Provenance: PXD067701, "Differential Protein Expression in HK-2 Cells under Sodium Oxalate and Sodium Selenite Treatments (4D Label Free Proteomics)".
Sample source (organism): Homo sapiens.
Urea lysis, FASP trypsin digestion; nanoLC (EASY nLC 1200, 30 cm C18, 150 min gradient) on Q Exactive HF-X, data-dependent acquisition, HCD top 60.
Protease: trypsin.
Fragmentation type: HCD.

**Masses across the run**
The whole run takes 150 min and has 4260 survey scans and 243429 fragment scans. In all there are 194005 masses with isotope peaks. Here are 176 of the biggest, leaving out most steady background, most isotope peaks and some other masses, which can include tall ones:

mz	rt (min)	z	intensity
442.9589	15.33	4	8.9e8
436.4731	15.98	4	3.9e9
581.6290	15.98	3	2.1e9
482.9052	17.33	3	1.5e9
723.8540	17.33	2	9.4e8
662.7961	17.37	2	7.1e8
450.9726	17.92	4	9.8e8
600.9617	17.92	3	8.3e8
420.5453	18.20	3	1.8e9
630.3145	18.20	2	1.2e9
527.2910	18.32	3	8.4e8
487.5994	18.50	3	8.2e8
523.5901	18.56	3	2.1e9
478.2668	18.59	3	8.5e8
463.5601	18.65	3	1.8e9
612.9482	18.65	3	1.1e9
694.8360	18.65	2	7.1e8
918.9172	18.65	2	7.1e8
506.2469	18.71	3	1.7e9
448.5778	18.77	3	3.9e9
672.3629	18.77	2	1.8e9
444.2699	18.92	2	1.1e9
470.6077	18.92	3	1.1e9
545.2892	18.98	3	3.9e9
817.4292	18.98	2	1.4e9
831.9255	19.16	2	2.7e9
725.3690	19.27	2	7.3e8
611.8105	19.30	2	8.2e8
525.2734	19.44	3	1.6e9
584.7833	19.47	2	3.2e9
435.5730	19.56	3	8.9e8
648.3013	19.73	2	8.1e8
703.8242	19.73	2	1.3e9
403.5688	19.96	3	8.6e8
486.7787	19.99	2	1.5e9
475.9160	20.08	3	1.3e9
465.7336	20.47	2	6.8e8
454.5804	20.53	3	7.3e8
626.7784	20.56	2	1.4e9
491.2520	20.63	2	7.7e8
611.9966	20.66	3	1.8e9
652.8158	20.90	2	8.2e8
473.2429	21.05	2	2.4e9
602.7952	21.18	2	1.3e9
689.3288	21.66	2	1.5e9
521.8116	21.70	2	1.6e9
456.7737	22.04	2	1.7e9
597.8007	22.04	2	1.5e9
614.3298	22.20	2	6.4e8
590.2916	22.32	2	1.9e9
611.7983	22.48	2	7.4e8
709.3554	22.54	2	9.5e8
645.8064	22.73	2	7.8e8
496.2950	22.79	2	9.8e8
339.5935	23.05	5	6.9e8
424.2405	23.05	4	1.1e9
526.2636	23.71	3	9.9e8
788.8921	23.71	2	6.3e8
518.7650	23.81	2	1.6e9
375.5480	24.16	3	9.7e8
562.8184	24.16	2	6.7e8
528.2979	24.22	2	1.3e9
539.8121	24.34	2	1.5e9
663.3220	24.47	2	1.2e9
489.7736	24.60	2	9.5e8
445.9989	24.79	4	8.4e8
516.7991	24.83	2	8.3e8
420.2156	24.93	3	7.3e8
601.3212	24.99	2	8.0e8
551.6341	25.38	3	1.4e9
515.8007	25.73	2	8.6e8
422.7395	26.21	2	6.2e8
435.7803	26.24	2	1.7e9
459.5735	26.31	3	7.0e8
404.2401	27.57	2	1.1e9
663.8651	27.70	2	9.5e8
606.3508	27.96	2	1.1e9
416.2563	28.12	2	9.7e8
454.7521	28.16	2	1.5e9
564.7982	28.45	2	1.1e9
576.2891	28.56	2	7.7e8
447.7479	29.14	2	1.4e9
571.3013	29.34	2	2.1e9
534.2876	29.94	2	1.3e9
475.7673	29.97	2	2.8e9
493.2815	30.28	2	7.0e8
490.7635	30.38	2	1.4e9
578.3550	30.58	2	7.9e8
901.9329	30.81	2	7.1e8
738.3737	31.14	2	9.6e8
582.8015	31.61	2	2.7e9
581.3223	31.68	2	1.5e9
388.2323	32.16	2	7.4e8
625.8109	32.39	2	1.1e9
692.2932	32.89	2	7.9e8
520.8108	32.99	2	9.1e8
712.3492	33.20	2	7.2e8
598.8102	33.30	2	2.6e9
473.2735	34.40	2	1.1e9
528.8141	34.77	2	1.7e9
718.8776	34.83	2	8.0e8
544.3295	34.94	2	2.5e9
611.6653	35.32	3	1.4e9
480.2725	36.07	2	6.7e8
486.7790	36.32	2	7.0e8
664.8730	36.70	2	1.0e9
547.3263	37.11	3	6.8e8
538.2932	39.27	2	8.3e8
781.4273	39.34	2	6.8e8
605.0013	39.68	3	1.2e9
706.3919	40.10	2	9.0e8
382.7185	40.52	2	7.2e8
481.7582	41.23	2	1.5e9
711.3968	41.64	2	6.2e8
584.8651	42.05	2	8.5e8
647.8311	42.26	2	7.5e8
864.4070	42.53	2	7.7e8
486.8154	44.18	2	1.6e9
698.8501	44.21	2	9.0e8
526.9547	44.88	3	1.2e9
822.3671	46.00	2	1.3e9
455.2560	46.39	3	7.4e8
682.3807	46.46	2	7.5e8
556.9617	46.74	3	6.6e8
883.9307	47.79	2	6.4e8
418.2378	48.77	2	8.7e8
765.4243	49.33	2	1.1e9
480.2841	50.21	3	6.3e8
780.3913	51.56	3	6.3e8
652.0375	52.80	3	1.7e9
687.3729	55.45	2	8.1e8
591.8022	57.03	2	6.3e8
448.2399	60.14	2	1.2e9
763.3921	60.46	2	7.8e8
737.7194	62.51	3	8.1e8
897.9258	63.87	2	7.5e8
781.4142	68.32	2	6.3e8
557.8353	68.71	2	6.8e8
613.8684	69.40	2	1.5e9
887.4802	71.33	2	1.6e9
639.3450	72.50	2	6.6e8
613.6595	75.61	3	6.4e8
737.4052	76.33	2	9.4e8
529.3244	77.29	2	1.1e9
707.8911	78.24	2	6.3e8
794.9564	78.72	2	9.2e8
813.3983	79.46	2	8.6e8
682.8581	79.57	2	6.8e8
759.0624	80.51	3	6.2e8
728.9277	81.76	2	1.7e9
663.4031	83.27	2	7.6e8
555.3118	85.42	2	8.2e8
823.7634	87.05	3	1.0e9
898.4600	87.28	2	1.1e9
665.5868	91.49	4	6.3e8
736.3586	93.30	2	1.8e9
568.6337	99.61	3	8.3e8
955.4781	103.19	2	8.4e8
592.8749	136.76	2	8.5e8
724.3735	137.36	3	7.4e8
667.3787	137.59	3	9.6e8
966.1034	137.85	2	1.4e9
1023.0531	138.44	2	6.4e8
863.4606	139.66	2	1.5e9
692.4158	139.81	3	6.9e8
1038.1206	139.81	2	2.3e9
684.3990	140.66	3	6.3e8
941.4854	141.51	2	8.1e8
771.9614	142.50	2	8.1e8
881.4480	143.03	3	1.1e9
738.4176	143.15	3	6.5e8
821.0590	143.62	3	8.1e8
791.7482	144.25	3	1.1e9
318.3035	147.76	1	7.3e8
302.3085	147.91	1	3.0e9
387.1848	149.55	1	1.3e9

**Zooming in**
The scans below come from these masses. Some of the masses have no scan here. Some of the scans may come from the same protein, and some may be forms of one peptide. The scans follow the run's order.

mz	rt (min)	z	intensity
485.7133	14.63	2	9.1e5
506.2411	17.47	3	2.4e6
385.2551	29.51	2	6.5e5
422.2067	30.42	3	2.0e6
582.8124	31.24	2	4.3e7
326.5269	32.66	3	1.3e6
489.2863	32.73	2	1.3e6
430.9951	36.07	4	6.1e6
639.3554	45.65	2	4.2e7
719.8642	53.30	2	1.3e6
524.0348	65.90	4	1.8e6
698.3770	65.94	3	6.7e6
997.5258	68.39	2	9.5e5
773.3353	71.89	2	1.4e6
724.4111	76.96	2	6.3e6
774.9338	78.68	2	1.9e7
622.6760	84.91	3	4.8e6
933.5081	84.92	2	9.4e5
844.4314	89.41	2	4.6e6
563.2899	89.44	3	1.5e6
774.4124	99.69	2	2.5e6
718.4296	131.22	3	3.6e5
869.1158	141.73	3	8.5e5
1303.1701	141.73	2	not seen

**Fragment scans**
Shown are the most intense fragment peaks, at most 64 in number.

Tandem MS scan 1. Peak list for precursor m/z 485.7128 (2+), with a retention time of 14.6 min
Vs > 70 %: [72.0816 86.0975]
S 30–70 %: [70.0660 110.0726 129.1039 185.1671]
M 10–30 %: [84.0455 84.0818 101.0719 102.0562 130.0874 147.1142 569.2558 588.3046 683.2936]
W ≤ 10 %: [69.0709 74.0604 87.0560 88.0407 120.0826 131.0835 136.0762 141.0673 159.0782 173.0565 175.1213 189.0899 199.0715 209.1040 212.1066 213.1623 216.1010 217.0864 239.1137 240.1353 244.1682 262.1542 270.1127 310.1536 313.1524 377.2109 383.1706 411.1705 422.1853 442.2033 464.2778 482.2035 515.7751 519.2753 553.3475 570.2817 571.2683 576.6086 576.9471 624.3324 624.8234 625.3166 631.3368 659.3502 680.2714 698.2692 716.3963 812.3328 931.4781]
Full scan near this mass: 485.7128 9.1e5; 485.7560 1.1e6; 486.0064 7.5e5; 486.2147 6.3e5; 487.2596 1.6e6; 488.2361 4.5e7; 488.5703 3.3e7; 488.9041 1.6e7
Interpretation: ASENFC(cam)SR
Estimated confidence: 0.90
Annotation:
imm E-H2O 84.05
imm N 87.06
imm E 102.06
imm F 120.08
a2+ 131.08
b2-H2O+ 141.07
b2+ 159.08
y1+ 175.12
y2+ 262.15
b3-H2O+ 270.11
y3+ 422.19
y4+ 569.26
y5+ 683.29
y6+ 812.33

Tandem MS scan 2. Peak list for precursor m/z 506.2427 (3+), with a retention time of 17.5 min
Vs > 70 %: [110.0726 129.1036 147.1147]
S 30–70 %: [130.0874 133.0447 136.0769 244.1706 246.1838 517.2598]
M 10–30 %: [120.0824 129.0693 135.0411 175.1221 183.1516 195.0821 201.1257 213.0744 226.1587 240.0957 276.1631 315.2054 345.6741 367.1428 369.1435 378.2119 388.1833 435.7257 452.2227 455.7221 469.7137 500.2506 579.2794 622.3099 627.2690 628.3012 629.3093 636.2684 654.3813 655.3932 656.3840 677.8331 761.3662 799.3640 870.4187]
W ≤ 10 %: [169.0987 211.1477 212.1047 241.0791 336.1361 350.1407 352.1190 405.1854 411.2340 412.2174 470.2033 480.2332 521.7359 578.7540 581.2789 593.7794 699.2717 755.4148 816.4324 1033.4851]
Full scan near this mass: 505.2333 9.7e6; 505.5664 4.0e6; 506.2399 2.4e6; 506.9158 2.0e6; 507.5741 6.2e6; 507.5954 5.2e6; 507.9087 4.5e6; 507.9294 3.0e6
Interpretation: DGGHLTHGYMSDVK
Estimated confidence: 0.99
Annotation:
imm H 110.07
y1-H2O+ 129.10
y1-NH3+ 130.09
imm Y 136.08
y1+ 147.11
y2+ 246.18
b4+ 367.14
b8++ 388.18
b9++ 469.71
b5+ 480.23
b11++ 578.75
y5+ 579.28
b6+ 581.28
b12-H2O++ 627.27
b12++ 636.27
y7+ 799.36

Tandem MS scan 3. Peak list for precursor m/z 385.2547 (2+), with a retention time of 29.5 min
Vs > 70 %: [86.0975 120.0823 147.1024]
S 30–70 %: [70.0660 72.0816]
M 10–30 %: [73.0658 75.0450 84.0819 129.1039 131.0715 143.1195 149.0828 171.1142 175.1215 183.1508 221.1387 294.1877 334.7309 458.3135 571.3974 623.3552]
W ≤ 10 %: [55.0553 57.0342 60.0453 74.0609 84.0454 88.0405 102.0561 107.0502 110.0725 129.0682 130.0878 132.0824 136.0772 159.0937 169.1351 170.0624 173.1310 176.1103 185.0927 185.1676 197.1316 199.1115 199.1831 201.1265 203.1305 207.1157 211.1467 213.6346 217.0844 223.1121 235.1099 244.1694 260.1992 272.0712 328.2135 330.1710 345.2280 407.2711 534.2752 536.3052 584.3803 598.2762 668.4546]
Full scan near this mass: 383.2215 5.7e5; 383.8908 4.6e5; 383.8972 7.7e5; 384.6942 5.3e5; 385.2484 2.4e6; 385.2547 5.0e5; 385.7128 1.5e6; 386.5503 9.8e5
Interpretation: PTLIAVR
Estimated confidence: 0.50
Not ruled out: TPLLAVR (0.10); another sequence or form (0.40)
More than one peptide fits the precursor and some of the fragments.
Annotation (first sequence):
imm P 70.07
imm V 72.08
imm T 74.06
imm L/I 86.10
a2+ 171.11
y1+ 175.12
b2+ 199.11
b3-H2O+ 294.19
y6-NH3++ 328.21
y3+ 345.23
b4-H2O+ 407.27
y4+ 458.31
y5+ 571.40

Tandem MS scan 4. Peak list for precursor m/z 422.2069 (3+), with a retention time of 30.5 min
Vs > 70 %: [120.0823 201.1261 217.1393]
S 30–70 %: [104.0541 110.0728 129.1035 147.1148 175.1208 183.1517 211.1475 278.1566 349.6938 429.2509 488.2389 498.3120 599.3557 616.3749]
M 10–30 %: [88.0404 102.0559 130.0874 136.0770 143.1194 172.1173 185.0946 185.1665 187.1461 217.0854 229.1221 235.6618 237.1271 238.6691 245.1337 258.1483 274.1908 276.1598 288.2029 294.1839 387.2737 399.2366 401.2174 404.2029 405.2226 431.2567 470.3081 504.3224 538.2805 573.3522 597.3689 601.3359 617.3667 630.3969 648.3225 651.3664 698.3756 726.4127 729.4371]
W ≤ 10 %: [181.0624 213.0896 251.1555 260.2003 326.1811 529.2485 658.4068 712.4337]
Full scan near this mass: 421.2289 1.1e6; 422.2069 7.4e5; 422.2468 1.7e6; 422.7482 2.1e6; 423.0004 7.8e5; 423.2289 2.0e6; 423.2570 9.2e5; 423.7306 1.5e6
Interpretation: unassigned

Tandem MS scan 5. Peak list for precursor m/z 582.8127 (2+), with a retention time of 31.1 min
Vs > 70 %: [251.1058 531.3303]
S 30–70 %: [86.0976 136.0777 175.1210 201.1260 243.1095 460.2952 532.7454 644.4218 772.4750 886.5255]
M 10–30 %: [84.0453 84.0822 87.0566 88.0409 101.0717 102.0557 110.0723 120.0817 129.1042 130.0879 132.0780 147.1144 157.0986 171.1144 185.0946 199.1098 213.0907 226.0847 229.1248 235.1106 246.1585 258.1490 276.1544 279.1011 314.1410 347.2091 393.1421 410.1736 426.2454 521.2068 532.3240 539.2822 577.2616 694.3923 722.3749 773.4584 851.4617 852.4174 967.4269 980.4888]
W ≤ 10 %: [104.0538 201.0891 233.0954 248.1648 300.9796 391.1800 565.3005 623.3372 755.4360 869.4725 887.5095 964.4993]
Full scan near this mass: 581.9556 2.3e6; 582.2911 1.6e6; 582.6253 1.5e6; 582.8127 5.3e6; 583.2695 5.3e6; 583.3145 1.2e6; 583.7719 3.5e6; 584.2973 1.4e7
Interpretation: DYNQLALTAR
Estimated confidence: 0.99
Annotation:
imm Q-NH3 84.05
imm L/I 86.10
imm N 87.06
a1+ 88.04
imm Q 101.07
imm Y 136.08
y1+ 175.12
internal NQ 243.11
y2+ 246.16
a2+ 251.11
b2+ 279.10
y3+ 347.21
b3+ 393.14
y4+ 460.30
b4+ 521.21
y5+ 531.33
y6+ 644.42
y7-NH3+ 755.44
y7+ 772.48
y8+ 886.53

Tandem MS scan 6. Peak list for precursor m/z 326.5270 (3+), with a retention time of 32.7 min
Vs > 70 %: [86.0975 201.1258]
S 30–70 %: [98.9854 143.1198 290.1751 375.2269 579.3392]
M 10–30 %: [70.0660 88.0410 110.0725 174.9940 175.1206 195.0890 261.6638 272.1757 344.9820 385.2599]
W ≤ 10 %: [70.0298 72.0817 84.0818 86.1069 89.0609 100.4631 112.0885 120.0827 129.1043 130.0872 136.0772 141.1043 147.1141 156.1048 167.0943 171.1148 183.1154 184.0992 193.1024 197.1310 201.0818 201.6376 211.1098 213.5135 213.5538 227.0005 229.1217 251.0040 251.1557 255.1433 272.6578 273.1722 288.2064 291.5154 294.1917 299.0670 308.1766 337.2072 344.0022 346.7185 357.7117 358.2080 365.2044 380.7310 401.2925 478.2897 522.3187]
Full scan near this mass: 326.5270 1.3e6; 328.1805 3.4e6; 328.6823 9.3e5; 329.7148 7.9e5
Interpretation: DLGLGHLPR
Estimated confidence: 0.99
Annotation:
imm P 70.07
imm L/I 86.10
a1+ 88.04
imm H 110.07
imm R-NH3 112.09
internal LG-CO 143.12
internal GH-CO 167.09
internal LG 171.11
y1+ 175.12
internal GH 195.09
a2+ 201.13
b2-H2O+ 211.11
b2+ 229.12
y2-NH3+ 255.14
y4++ 261.66
y2+ 272.18
y5++ 290.18
internal LGH 308.18
y6++ 346.72
y7++ 375.23
y3+ 385.26
y4+ 522.32
y5+ 579.34

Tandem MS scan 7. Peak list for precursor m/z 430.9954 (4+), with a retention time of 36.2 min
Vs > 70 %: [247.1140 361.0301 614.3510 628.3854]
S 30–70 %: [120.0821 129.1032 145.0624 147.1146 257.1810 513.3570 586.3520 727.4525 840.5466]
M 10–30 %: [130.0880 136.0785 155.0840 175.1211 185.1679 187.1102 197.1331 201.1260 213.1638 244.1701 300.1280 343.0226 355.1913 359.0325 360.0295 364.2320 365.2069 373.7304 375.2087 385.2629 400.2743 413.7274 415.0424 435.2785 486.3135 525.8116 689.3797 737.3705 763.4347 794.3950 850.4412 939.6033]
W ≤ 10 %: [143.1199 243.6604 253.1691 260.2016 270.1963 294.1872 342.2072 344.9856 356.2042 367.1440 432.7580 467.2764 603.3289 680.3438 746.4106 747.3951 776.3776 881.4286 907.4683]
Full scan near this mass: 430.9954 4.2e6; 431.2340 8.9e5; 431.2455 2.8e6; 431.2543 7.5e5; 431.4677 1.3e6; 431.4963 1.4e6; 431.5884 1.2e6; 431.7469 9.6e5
Interpretation: SGGTDNHLVLVDLRPK
Estimated confidence: 0.99
Annotation:
y1-H2O+ 129.10
y1-NH3+ 130.09
b2+ 145.06
y1+ 147.11
y2+ 244.17
y4++ 257.18
y6++ 364.23
y3+ 400.27
y11+++ 435.28
y4+ 513.36
y5+ 628.39
y6+ 727.45
y7+ 840.55
b9+ 881.43
y8+ 939.60

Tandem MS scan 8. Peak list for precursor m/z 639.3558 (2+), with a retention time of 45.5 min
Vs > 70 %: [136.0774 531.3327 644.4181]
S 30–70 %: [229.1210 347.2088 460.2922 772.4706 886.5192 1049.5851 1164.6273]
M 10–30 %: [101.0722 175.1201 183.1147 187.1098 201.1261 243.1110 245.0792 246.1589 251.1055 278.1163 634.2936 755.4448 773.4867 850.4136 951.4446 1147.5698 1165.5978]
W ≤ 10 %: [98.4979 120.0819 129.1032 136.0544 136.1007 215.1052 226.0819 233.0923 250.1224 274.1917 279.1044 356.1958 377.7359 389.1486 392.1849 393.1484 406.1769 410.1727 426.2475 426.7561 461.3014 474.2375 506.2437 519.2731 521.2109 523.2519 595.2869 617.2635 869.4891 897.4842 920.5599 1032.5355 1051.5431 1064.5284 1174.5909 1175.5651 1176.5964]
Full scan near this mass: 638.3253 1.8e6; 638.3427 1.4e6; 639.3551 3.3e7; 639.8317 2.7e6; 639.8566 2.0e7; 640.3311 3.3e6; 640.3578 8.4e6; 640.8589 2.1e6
Relative to scan 5, the neutral mass is about 113.09 Da heavier. Shared peaks include scan 5's y1+, y2+, y3+, y4+, y5+, y6+, y7+ and y8+. Moved by the same mass: scan 5's b2+ to 392.18 (b3+ here), b4+ to 634.29 (b5+ here).
Interpretation: IDYNQLALTAR
Estimated confidence: 0.99
Annotation:
imm Q 101.07
imm Y 136.08
y1+ 175.12
a2+ 201.13
b2+ 229.12
internal NQ 243.11
y2+ 246.16
internal YN-CO 250.12
internal YN 278.12
y3+ 347.21
internal NQL 356.20
y7-H2O++ 377.74
b3+ 392.18
internal YNQ 406.18
y4+ 460.29
y5+ 531.33
b5-NH3+ 617.26
b5+ 634.29
y6+ 644.42
y7-NH3+ 755.44
y7+ 772.47
y8-NH3+ 869.49
y8+ 886.52
b9+ 1032.54
y9+ 1049.59
y10-NH3+ 1147.57
y10+ 1164.63

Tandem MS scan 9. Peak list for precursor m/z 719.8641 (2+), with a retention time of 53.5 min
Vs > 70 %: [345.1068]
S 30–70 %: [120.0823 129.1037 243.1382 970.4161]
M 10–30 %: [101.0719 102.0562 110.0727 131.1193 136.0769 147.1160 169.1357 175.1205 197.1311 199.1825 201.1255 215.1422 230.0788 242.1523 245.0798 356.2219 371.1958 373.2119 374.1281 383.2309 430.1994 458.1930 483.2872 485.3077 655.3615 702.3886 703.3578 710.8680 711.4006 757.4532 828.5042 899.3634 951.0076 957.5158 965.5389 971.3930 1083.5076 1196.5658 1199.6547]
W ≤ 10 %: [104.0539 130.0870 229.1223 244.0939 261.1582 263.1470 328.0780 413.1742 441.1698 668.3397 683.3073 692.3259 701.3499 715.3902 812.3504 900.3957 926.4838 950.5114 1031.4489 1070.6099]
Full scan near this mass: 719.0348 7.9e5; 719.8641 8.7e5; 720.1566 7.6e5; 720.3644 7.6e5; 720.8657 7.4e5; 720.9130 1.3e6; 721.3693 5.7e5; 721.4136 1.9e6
Against scan 1, the neutral mass is about 468.30 Da heavier. Shared peaks include scan 1's y1+, y5+ and y6+.
Interpretation: LELIASENFC(cam)SR
Estimated confidence: 0.99
Annotation:
imm E 102.06
imm F 120.08
y1+ 175.12
a2+ 215.14
b2+ 243.14
b3+ 356.22
y5+ 683.31
p-H2O++ 710.87
y6+ 812.35
y7+ 899.36
y8+ 970.42
y9+ 1083.51
y10+ 1196.57

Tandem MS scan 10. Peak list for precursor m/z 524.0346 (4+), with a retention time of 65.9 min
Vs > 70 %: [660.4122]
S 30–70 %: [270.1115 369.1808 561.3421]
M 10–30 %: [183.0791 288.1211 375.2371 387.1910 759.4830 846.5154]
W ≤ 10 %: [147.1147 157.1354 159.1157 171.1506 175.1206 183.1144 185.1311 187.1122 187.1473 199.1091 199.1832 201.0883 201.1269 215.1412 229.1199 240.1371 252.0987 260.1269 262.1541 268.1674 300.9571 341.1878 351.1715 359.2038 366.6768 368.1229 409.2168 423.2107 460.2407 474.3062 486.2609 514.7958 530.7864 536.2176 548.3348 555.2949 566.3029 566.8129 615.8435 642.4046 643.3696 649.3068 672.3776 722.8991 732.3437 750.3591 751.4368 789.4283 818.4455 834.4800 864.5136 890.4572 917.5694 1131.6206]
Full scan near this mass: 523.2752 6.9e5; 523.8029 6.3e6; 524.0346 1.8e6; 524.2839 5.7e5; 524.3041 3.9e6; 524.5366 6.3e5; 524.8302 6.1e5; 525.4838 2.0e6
Interpretation: HDDPALTLVAGLTSNKPTDK
Estimated confidence: 0.90
Annotation:
y1+ 147.11
b3+ 368.12
b8-H2O++ 423.21
y4+ 460.24
y10++ 530.79
b5+ 536.22
y11++ 566.30
y12++ 615.84
b6+ 649.31
y13++ 672.38
y14++ 722.90
b7-H2O+ 732.34
y8+ 890.46
y11+ 1131.62

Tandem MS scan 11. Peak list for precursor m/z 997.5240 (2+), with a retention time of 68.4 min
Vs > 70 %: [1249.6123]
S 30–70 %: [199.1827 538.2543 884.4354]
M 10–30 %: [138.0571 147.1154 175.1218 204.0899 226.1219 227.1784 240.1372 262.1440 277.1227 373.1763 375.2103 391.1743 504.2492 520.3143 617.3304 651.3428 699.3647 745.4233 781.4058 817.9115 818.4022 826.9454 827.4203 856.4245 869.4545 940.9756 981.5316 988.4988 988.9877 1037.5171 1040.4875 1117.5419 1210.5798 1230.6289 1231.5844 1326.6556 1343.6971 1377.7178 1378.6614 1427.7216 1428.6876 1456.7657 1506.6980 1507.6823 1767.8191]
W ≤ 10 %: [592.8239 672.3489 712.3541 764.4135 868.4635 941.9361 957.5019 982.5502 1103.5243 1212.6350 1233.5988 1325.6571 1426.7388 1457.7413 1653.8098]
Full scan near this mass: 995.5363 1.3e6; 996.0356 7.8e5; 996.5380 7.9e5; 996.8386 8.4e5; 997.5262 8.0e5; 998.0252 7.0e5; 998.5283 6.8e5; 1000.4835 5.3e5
Interpretation: LLDPQTNTEIAN(deam)YPIYK
Estimated confidence: 0.35
Not ruled out: LLDPQTN(deam)TEIANYPIYK (0.30); another sequence or form (0.35)
Too few site-determining ions to place the modification firmly.
Annotation (first sequence):
y1+ 147.12
a2+ 199.18
b2+ 227.18
y4+ 520.31
b6-NH3+ 651.34
b7-H2O+ 764.41
y14-H2O++ 817.91
y14-NH3++ 818.40
y7+ 869.45
y15++ 884.44
y16++ 940.98
y8+ 982.55
p-H2O++ 988.50
p-NH3++ 988.99
y10+ 1212.64
y11+ 1326.66
y12+ 1427.72
y15+ 1767.82

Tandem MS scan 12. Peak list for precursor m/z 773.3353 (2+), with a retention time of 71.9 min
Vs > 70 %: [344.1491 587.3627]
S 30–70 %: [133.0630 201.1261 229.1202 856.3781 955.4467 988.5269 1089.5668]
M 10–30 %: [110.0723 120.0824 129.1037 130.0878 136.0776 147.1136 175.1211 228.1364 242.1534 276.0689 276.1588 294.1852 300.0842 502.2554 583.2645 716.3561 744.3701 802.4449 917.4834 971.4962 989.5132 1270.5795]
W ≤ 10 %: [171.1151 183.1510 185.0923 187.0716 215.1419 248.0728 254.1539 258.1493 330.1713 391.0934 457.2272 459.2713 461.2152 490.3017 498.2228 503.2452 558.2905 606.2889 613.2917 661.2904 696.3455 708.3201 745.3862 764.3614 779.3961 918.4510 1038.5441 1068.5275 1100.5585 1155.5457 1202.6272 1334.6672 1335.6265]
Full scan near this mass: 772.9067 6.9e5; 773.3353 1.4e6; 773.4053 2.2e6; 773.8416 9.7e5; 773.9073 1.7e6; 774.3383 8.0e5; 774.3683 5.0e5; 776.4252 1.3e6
Interpretation: DC(cam)DSLVC(cam)LC(cam)EFK
Estimated confidence: 0.99
Annotation:
imm F 120.08
y1-H2O+ 129.10
y1-NH3+ 130.09
y1+ 147.11
a2+ 248.07
b2+ 276.07
y2+ 294.19
b3+ 391.09
y4+ 583.26
y5+ 696.35
y6+ 856.38
y7+ 955.45
y8+ 1068.53
y9+ 1155.55
y10+ 1270.58

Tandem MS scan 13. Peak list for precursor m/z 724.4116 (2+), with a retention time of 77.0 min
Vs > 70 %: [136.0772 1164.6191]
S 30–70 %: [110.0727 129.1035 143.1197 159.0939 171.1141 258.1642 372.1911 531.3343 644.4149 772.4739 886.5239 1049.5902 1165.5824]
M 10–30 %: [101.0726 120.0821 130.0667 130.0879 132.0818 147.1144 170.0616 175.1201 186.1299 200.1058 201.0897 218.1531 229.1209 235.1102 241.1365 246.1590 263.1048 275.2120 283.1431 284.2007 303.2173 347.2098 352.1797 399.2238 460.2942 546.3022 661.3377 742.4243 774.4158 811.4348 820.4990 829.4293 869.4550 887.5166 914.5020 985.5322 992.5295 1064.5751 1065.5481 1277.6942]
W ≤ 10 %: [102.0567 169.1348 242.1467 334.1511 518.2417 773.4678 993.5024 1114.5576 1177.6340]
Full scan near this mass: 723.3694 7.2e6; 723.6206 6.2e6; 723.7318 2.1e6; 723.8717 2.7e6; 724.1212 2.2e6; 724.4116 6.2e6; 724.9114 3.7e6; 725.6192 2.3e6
Relative to scan 8, this peptide measures about 170.11 Da heavier. The peaks in common include scan 8's y3+, y4+, y5+, y6+, y7+, y8+, y9+ and y10+. Moved by the same mass: scan 8's b2+ to 399.22 (b4+ here).
Interpretation: GLIDYNQLALTAR
Estimated confidence: 0.99
Annotation:
imm Q 101.07
imm Y 136.08
a2+ 143.12
b2+ 171.11
y1+ 175.12
internal ID 229.12
y2+ 246.16
b3+ 284.20
y3+ 347.21
b4+ 399.22
y4+ 460.29
y5+ 531.33
y6+ 644.41
y7+ 772.47
y8+ 886.52
y9+ 1049.59
y10+ 1164.62
y11+ 1277.69

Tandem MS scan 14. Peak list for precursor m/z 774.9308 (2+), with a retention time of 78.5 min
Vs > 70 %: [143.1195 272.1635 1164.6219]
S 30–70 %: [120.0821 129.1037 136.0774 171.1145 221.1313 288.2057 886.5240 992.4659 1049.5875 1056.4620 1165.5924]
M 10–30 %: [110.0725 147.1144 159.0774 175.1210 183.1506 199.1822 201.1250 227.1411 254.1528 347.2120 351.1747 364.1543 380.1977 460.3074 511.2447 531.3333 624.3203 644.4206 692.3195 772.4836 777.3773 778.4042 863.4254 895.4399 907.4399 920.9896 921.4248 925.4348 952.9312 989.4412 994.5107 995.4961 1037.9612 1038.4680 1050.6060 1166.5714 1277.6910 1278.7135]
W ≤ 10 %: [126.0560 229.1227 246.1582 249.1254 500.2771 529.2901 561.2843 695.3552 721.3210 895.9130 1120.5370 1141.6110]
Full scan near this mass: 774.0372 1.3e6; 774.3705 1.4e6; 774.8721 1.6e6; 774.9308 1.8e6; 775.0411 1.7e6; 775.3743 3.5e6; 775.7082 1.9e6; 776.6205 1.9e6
Relative to scan 13, this peptide measures about 101.04 Da heavier. Shared peaks include scan 13's y3+, y5+, y6+, y7+, y8+, y9+, y10+ and y11+.
Interpretation: TGLIDYNQLALTAR
Estimated confidence: 0.99
Annotation:
imm Y 136.08
b2+ 159.08
y1+ 175.12
y2+ 246.16
b3-H2O+ 254.15
b3+ 272.16
y3+ 347.21
b5+ 500.28
y5+ 531.33
y6+ 644.42
y7+ 772.48
b7+ 777.38
y8+ 886.52
y9+ 1049.59
y10+ 1164.62
y11+ 1277.69

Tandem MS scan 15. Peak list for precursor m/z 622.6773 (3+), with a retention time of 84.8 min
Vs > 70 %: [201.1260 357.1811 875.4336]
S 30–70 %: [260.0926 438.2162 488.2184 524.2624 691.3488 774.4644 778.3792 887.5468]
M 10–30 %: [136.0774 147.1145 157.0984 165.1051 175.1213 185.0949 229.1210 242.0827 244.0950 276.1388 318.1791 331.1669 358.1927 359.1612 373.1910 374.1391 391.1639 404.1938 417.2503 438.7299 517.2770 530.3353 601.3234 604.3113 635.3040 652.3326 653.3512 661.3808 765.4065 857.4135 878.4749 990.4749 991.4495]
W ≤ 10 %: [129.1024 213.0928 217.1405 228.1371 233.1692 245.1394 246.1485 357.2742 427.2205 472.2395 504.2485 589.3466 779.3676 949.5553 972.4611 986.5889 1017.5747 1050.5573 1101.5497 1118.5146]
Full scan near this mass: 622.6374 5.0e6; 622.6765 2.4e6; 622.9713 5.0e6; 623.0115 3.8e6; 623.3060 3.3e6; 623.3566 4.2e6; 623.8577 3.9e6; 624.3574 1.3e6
Interpretation: SPANLAVYTALLQPHDR
Estimated confidence: 0.60
Not ruled out: another sequence or form (0.40)
Annotation:
imm Y 136.08
a2+ 157.10
y1+ 175.12
b2+ 185.09
a3+ 228.14
y9-NH3++ 517.28
y4+ 524.26
y5-NH3+ 635.30
y5+ 652.33
b7+ 653.35
y6+ 765.41
y7+ 878.47
y9+ 1050.56

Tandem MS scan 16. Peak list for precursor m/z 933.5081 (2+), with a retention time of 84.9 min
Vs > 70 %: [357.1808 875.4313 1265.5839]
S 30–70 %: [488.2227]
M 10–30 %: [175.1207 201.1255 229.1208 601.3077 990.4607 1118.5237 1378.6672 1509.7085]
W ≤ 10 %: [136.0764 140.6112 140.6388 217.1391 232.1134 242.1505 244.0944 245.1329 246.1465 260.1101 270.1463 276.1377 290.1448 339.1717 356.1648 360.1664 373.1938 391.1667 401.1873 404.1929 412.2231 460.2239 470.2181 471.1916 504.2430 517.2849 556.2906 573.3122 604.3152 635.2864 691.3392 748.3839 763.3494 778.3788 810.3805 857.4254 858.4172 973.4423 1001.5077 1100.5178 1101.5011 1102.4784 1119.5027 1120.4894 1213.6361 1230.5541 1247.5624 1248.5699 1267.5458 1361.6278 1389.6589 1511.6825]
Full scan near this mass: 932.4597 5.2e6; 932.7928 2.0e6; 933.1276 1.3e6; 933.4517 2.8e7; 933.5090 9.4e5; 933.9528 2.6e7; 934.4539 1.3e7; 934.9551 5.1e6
Interpretation: unknown

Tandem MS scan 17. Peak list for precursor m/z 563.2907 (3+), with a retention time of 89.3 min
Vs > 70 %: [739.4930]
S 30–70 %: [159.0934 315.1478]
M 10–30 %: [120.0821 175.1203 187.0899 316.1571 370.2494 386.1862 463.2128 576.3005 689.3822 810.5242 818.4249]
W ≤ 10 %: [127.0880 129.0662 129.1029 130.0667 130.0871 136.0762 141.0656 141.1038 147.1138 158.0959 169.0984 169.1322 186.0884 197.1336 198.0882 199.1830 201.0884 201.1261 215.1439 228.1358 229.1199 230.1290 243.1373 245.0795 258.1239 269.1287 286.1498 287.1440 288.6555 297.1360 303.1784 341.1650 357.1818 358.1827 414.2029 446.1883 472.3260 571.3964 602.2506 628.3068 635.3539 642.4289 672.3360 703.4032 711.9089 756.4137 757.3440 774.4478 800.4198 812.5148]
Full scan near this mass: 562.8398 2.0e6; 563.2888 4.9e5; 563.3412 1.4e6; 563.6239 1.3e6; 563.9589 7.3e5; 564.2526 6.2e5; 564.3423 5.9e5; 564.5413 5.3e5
Interpretation: GGAEVVDEIELLC(cam)QR
Estimated confidence: 0.99
Annotation:
a3+ 158.10
y1+ 175.12
b3+ 186.09
y2-NH3+ 286.15
y4++ 288.66
y2+ 303.18
internal GAEV 357.18
b5+ 414.20
y3-NH3+ 446.19
y3+ 463.21
y4+ 576.30
b7+ 628.31
y5+ 689.38
b8+ 757.34
y6-H2O+ 800.42
y6+ 818.42

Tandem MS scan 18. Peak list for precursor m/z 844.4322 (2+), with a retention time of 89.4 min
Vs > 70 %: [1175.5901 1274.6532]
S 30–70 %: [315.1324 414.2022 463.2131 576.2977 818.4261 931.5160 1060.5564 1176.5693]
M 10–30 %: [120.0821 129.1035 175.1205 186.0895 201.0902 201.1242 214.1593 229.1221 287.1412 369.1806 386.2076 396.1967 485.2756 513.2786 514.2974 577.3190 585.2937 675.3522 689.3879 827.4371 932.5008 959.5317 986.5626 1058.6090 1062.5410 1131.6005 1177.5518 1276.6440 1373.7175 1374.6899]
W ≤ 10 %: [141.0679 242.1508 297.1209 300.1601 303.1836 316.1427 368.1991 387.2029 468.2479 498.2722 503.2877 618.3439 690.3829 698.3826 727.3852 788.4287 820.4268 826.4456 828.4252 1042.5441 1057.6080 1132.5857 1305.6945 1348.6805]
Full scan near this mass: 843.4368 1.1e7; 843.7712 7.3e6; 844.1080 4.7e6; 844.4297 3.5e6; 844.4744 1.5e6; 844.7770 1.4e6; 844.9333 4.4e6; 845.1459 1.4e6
The same neutral mass as scan 17, at another charge and at about the same time. Shared peaks include scan 17's b3+, b5+, y1+, y2+, y3+, y4+, y5+ and y6+.
Interpretation: GGAEVVDEIELLC(cam)QR
Estimated confidence: 0.99
Annotation:
y1+ 175.12
b3+ 186.09
internal AE 201.09
internal EV-CO 201.12
internal EV 229.12
b4-H2O+ 297.12
internal AEV 300.16
y2+ 303.18
b4+ 315.13
a5+ 386.21
b5+ 414.20
y3+ 463.21
y4+ 576.30
y5+ 689.39
y6+ 818.43
y7+ 931.52
y8-H2O+ 1042.54
y8+ 1060.56
y9+ 1175.59
y10+ 1274.65
y11+ 1373.72

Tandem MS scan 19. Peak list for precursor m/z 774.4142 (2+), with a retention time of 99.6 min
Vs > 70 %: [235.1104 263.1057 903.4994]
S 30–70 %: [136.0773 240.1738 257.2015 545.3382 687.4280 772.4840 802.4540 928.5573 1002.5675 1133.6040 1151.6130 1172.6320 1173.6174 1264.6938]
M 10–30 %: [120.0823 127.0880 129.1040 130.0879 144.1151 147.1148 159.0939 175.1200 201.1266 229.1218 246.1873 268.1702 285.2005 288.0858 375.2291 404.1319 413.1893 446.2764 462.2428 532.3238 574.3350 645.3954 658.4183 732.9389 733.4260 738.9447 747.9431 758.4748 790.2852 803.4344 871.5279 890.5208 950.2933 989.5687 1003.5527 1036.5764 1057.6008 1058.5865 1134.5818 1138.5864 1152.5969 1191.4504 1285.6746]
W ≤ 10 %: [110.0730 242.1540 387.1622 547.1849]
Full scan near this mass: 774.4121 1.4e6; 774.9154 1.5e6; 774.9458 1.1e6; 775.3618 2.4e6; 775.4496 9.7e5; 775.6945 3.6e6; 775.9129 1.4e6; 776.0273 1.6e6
Interpretation: DFIDEGVNIGLEVK
Estimated confidence: 0.99
Annotation:
imm F 120.08
y1-H2O+ 129.10
y1-NH3+ 130.09
y1+ 147.11
a2+ 235.11
y2+ 246.19
b2+ 263.11
y3+ 375.23
y5+ 545.34
y6+ 658.42
y8+ 871.53
y9+ 928.56
y10+ 1057.60
y11+ 1172.63

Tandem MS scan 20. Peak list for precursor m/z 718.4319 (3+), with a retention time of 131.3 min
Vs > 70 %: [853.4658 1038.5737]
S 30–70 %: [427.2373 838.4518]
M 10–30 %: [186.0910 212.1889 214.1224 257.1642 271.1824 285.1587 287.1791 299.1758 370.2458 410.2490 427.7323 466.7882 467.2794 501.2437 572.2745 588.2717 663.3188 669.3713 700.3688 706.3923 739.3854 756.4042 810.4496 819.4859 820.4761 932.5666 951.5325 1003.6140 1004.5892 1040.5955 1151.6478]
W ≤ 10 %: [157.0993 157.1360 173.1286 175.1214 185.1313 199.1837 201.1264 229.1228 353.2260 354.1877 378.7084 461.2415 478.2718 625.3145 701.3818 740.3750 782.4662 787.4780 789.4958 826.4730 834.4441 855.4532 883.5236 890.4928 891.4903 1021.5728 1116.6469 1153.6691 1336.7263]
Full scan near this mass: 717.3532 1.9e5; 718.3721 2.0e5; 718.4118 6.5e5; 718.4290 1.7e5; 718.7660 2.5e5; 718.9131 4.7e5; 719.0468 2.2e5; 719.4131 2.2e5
Interpretation: ALPPAQAGALLLALPPASPSAAR
Estimated confidence: 0.90
Annotation:
a2+ 157.14
y1+ 175.12
b2+ 185.13
y8++ 378.71
y9++ 427.24
b8+ 706.39
y8-NH3+ 739.39
y8+ 756.40
y9+ 853.47
b11+ 1003.61

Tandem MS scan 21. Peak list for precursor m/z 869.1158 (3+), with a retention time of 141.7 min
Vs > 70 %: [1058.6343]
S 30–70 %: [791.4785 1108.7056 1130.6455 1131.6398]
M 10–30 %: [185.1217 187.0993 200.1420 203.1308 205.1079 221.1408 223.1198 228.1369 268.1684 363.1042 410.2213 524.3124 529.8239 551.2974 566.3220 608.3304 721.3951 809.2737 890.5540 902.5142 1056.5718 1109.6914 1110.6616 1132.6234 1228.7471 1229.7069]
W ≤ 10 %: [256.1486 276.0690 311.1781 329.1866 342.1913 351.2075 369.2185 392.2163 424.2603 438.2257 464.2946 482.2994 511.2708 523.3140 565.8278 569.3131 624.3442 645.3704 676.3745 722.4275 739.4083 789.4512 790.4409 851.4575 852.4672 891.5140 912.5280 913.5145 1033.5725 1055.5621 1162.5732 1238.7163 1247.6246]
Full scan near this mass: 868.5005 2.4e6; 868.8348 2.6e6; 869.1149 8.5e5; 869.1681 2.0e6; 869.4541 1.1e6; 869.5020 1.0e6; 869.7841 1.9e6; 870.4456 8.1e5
Interpretation: C(cam)DSMTMTPGPWLGLPAVPAVTLYK
Estimated confidence: 0.90
Annotation:
internal GLP 268.17
b2+ 276.07
b3+ 363.10
internal PAVT 369.22
y4+ 524.31
y10++ 529.82
internal PGPWLG 608.33
internal PAVTLY 645.37
y7+ 791.48
b7-H2O+ 809.27
y8+ 890.55
y10+ 1058.63
y12+ 1228.75

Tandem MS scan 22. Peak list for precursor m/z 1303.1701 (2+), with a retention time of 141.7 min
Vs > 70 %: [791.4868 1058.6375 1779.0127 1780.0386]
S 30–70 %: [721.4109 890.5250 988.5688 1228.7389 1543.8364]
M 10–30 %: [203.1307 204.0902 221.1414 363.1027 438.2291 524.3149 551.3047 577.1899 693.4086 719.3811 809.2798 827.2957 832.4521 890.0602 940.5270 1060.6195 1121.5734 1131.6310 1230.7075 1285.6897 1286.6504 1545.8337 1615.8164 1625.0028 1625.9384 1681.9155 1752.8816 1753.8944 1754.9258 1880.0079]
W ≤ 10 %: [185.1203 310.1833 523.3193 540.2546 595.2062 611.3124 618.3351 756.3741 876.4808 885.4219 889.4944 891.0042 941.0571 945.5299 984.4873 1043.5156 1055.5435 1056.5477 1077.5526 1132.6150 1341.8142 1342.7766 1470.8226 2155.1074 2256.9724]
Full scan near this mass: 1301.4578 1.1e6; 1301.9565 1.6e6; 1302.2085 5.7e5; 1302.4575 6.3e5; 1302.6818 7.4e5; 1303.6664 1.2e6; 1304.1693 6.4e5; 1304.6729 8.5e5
Same neutral mass as scan 21, at another charge and at about the same time. The peaks in common include that scan's b3+, y4+, y10+ and y12+.
Interpretation: C(cam)DSMTMTPGPWLGLPAVPAVTLYK
Estimated confidence: 0.90
Annotation:
b3+ 363.10
y4+ 524.31
y8+ 890.53
y18++ 940.53
y10+ 1058.64
y12+ 1228.74
y13+ 1341.81
y17+ 1779.01

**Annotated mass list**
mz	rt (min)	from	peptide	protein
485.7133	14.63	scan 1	ASENFC(cam)SR	SHMT2
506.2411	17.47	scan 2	DGGHLTHGYMSDVK	SHMT2
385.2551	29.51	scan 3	PTLIAVR (uncertain)	-
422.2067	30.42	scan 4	unlabelled	-
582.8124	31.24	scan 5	DYNQLALTAR	SHMT2
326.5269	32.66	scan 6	DLGLGHLPR	RRP12
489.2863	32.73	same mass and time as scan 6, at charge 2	DLGLGHLPR	RRP12
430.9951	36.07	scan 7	SGGTDNHLVLVDLRPK	SHMT2
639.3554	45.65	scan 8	IDYNQLALTAR	SHMT2
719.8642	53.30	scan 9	LELIASENFC(cam)SR	SHMT2
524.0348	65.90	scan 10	HDDPALTLVAGLTSNKPTDK	PDXDC1
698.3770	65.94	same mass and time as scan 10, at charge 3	HDDPALTLVAGLTSNKPTDK	PDXDC1
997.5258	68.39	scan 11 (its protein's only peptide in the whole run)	LLDPQTNTEIAN(deam)YPIYK (only a guess)	RABGAP1, if the peptide is right (rests on one peptide)
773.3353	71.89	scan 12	DC(cam)DSLVC(cam)LC(cam)EFK	PAK1IP1
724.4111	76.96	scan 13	GLIDYNQLALTAR	SHMT2
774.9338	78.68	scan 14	TGLIDYNQLALTAR	SHMT2
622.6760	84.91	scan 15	SPANLAVYTALLQPHDR (uncertain)	SHMT2, if the peptide is right
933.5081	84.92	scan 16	unlabelled	-
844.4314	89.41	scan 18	GGAEVVDEIELLC(cam)QR	SHMT2
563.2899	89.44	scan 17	GGAEVVDEIELLC(cam)QR	SHMT2
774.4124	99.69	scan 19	DFIDEGVNIGLEVK	SHMT2
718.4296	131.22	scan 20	ALPPAQAGALLLALPPASPSAAR	IRGQ
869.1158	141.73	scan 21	C(cam)DSMTMTPGPWLGLPAVPAVTLYK	PDXDC1 (or a close relative)
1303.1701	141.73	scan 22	C(cam)DSMTMTPGPWLGLPAVPAVTLYK	PDXDC1 (or a close relative)

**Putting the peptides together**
- Scans 1, 2, 5, 7, 8, 9, 13, 14, 17, 18 and 19: 10 peptides of Serine hydroxymethyltransferase, mitochondrial (SHMT2, P34897). These scans cover residues 71-82, 107-121, 168-181, 201-214, 374-389 and 446-459 of its 504 residues. Scan 15 may belong here too.
- Scans 10, 21 and 22: 2 peptides of Pyridoxal-dependent decarboxylase domain-containing protein 1 (PDXDC1, Q6P996). These scans cover residues 292-335 of its 788 residues. 1 of the peptides could also come from a close relative.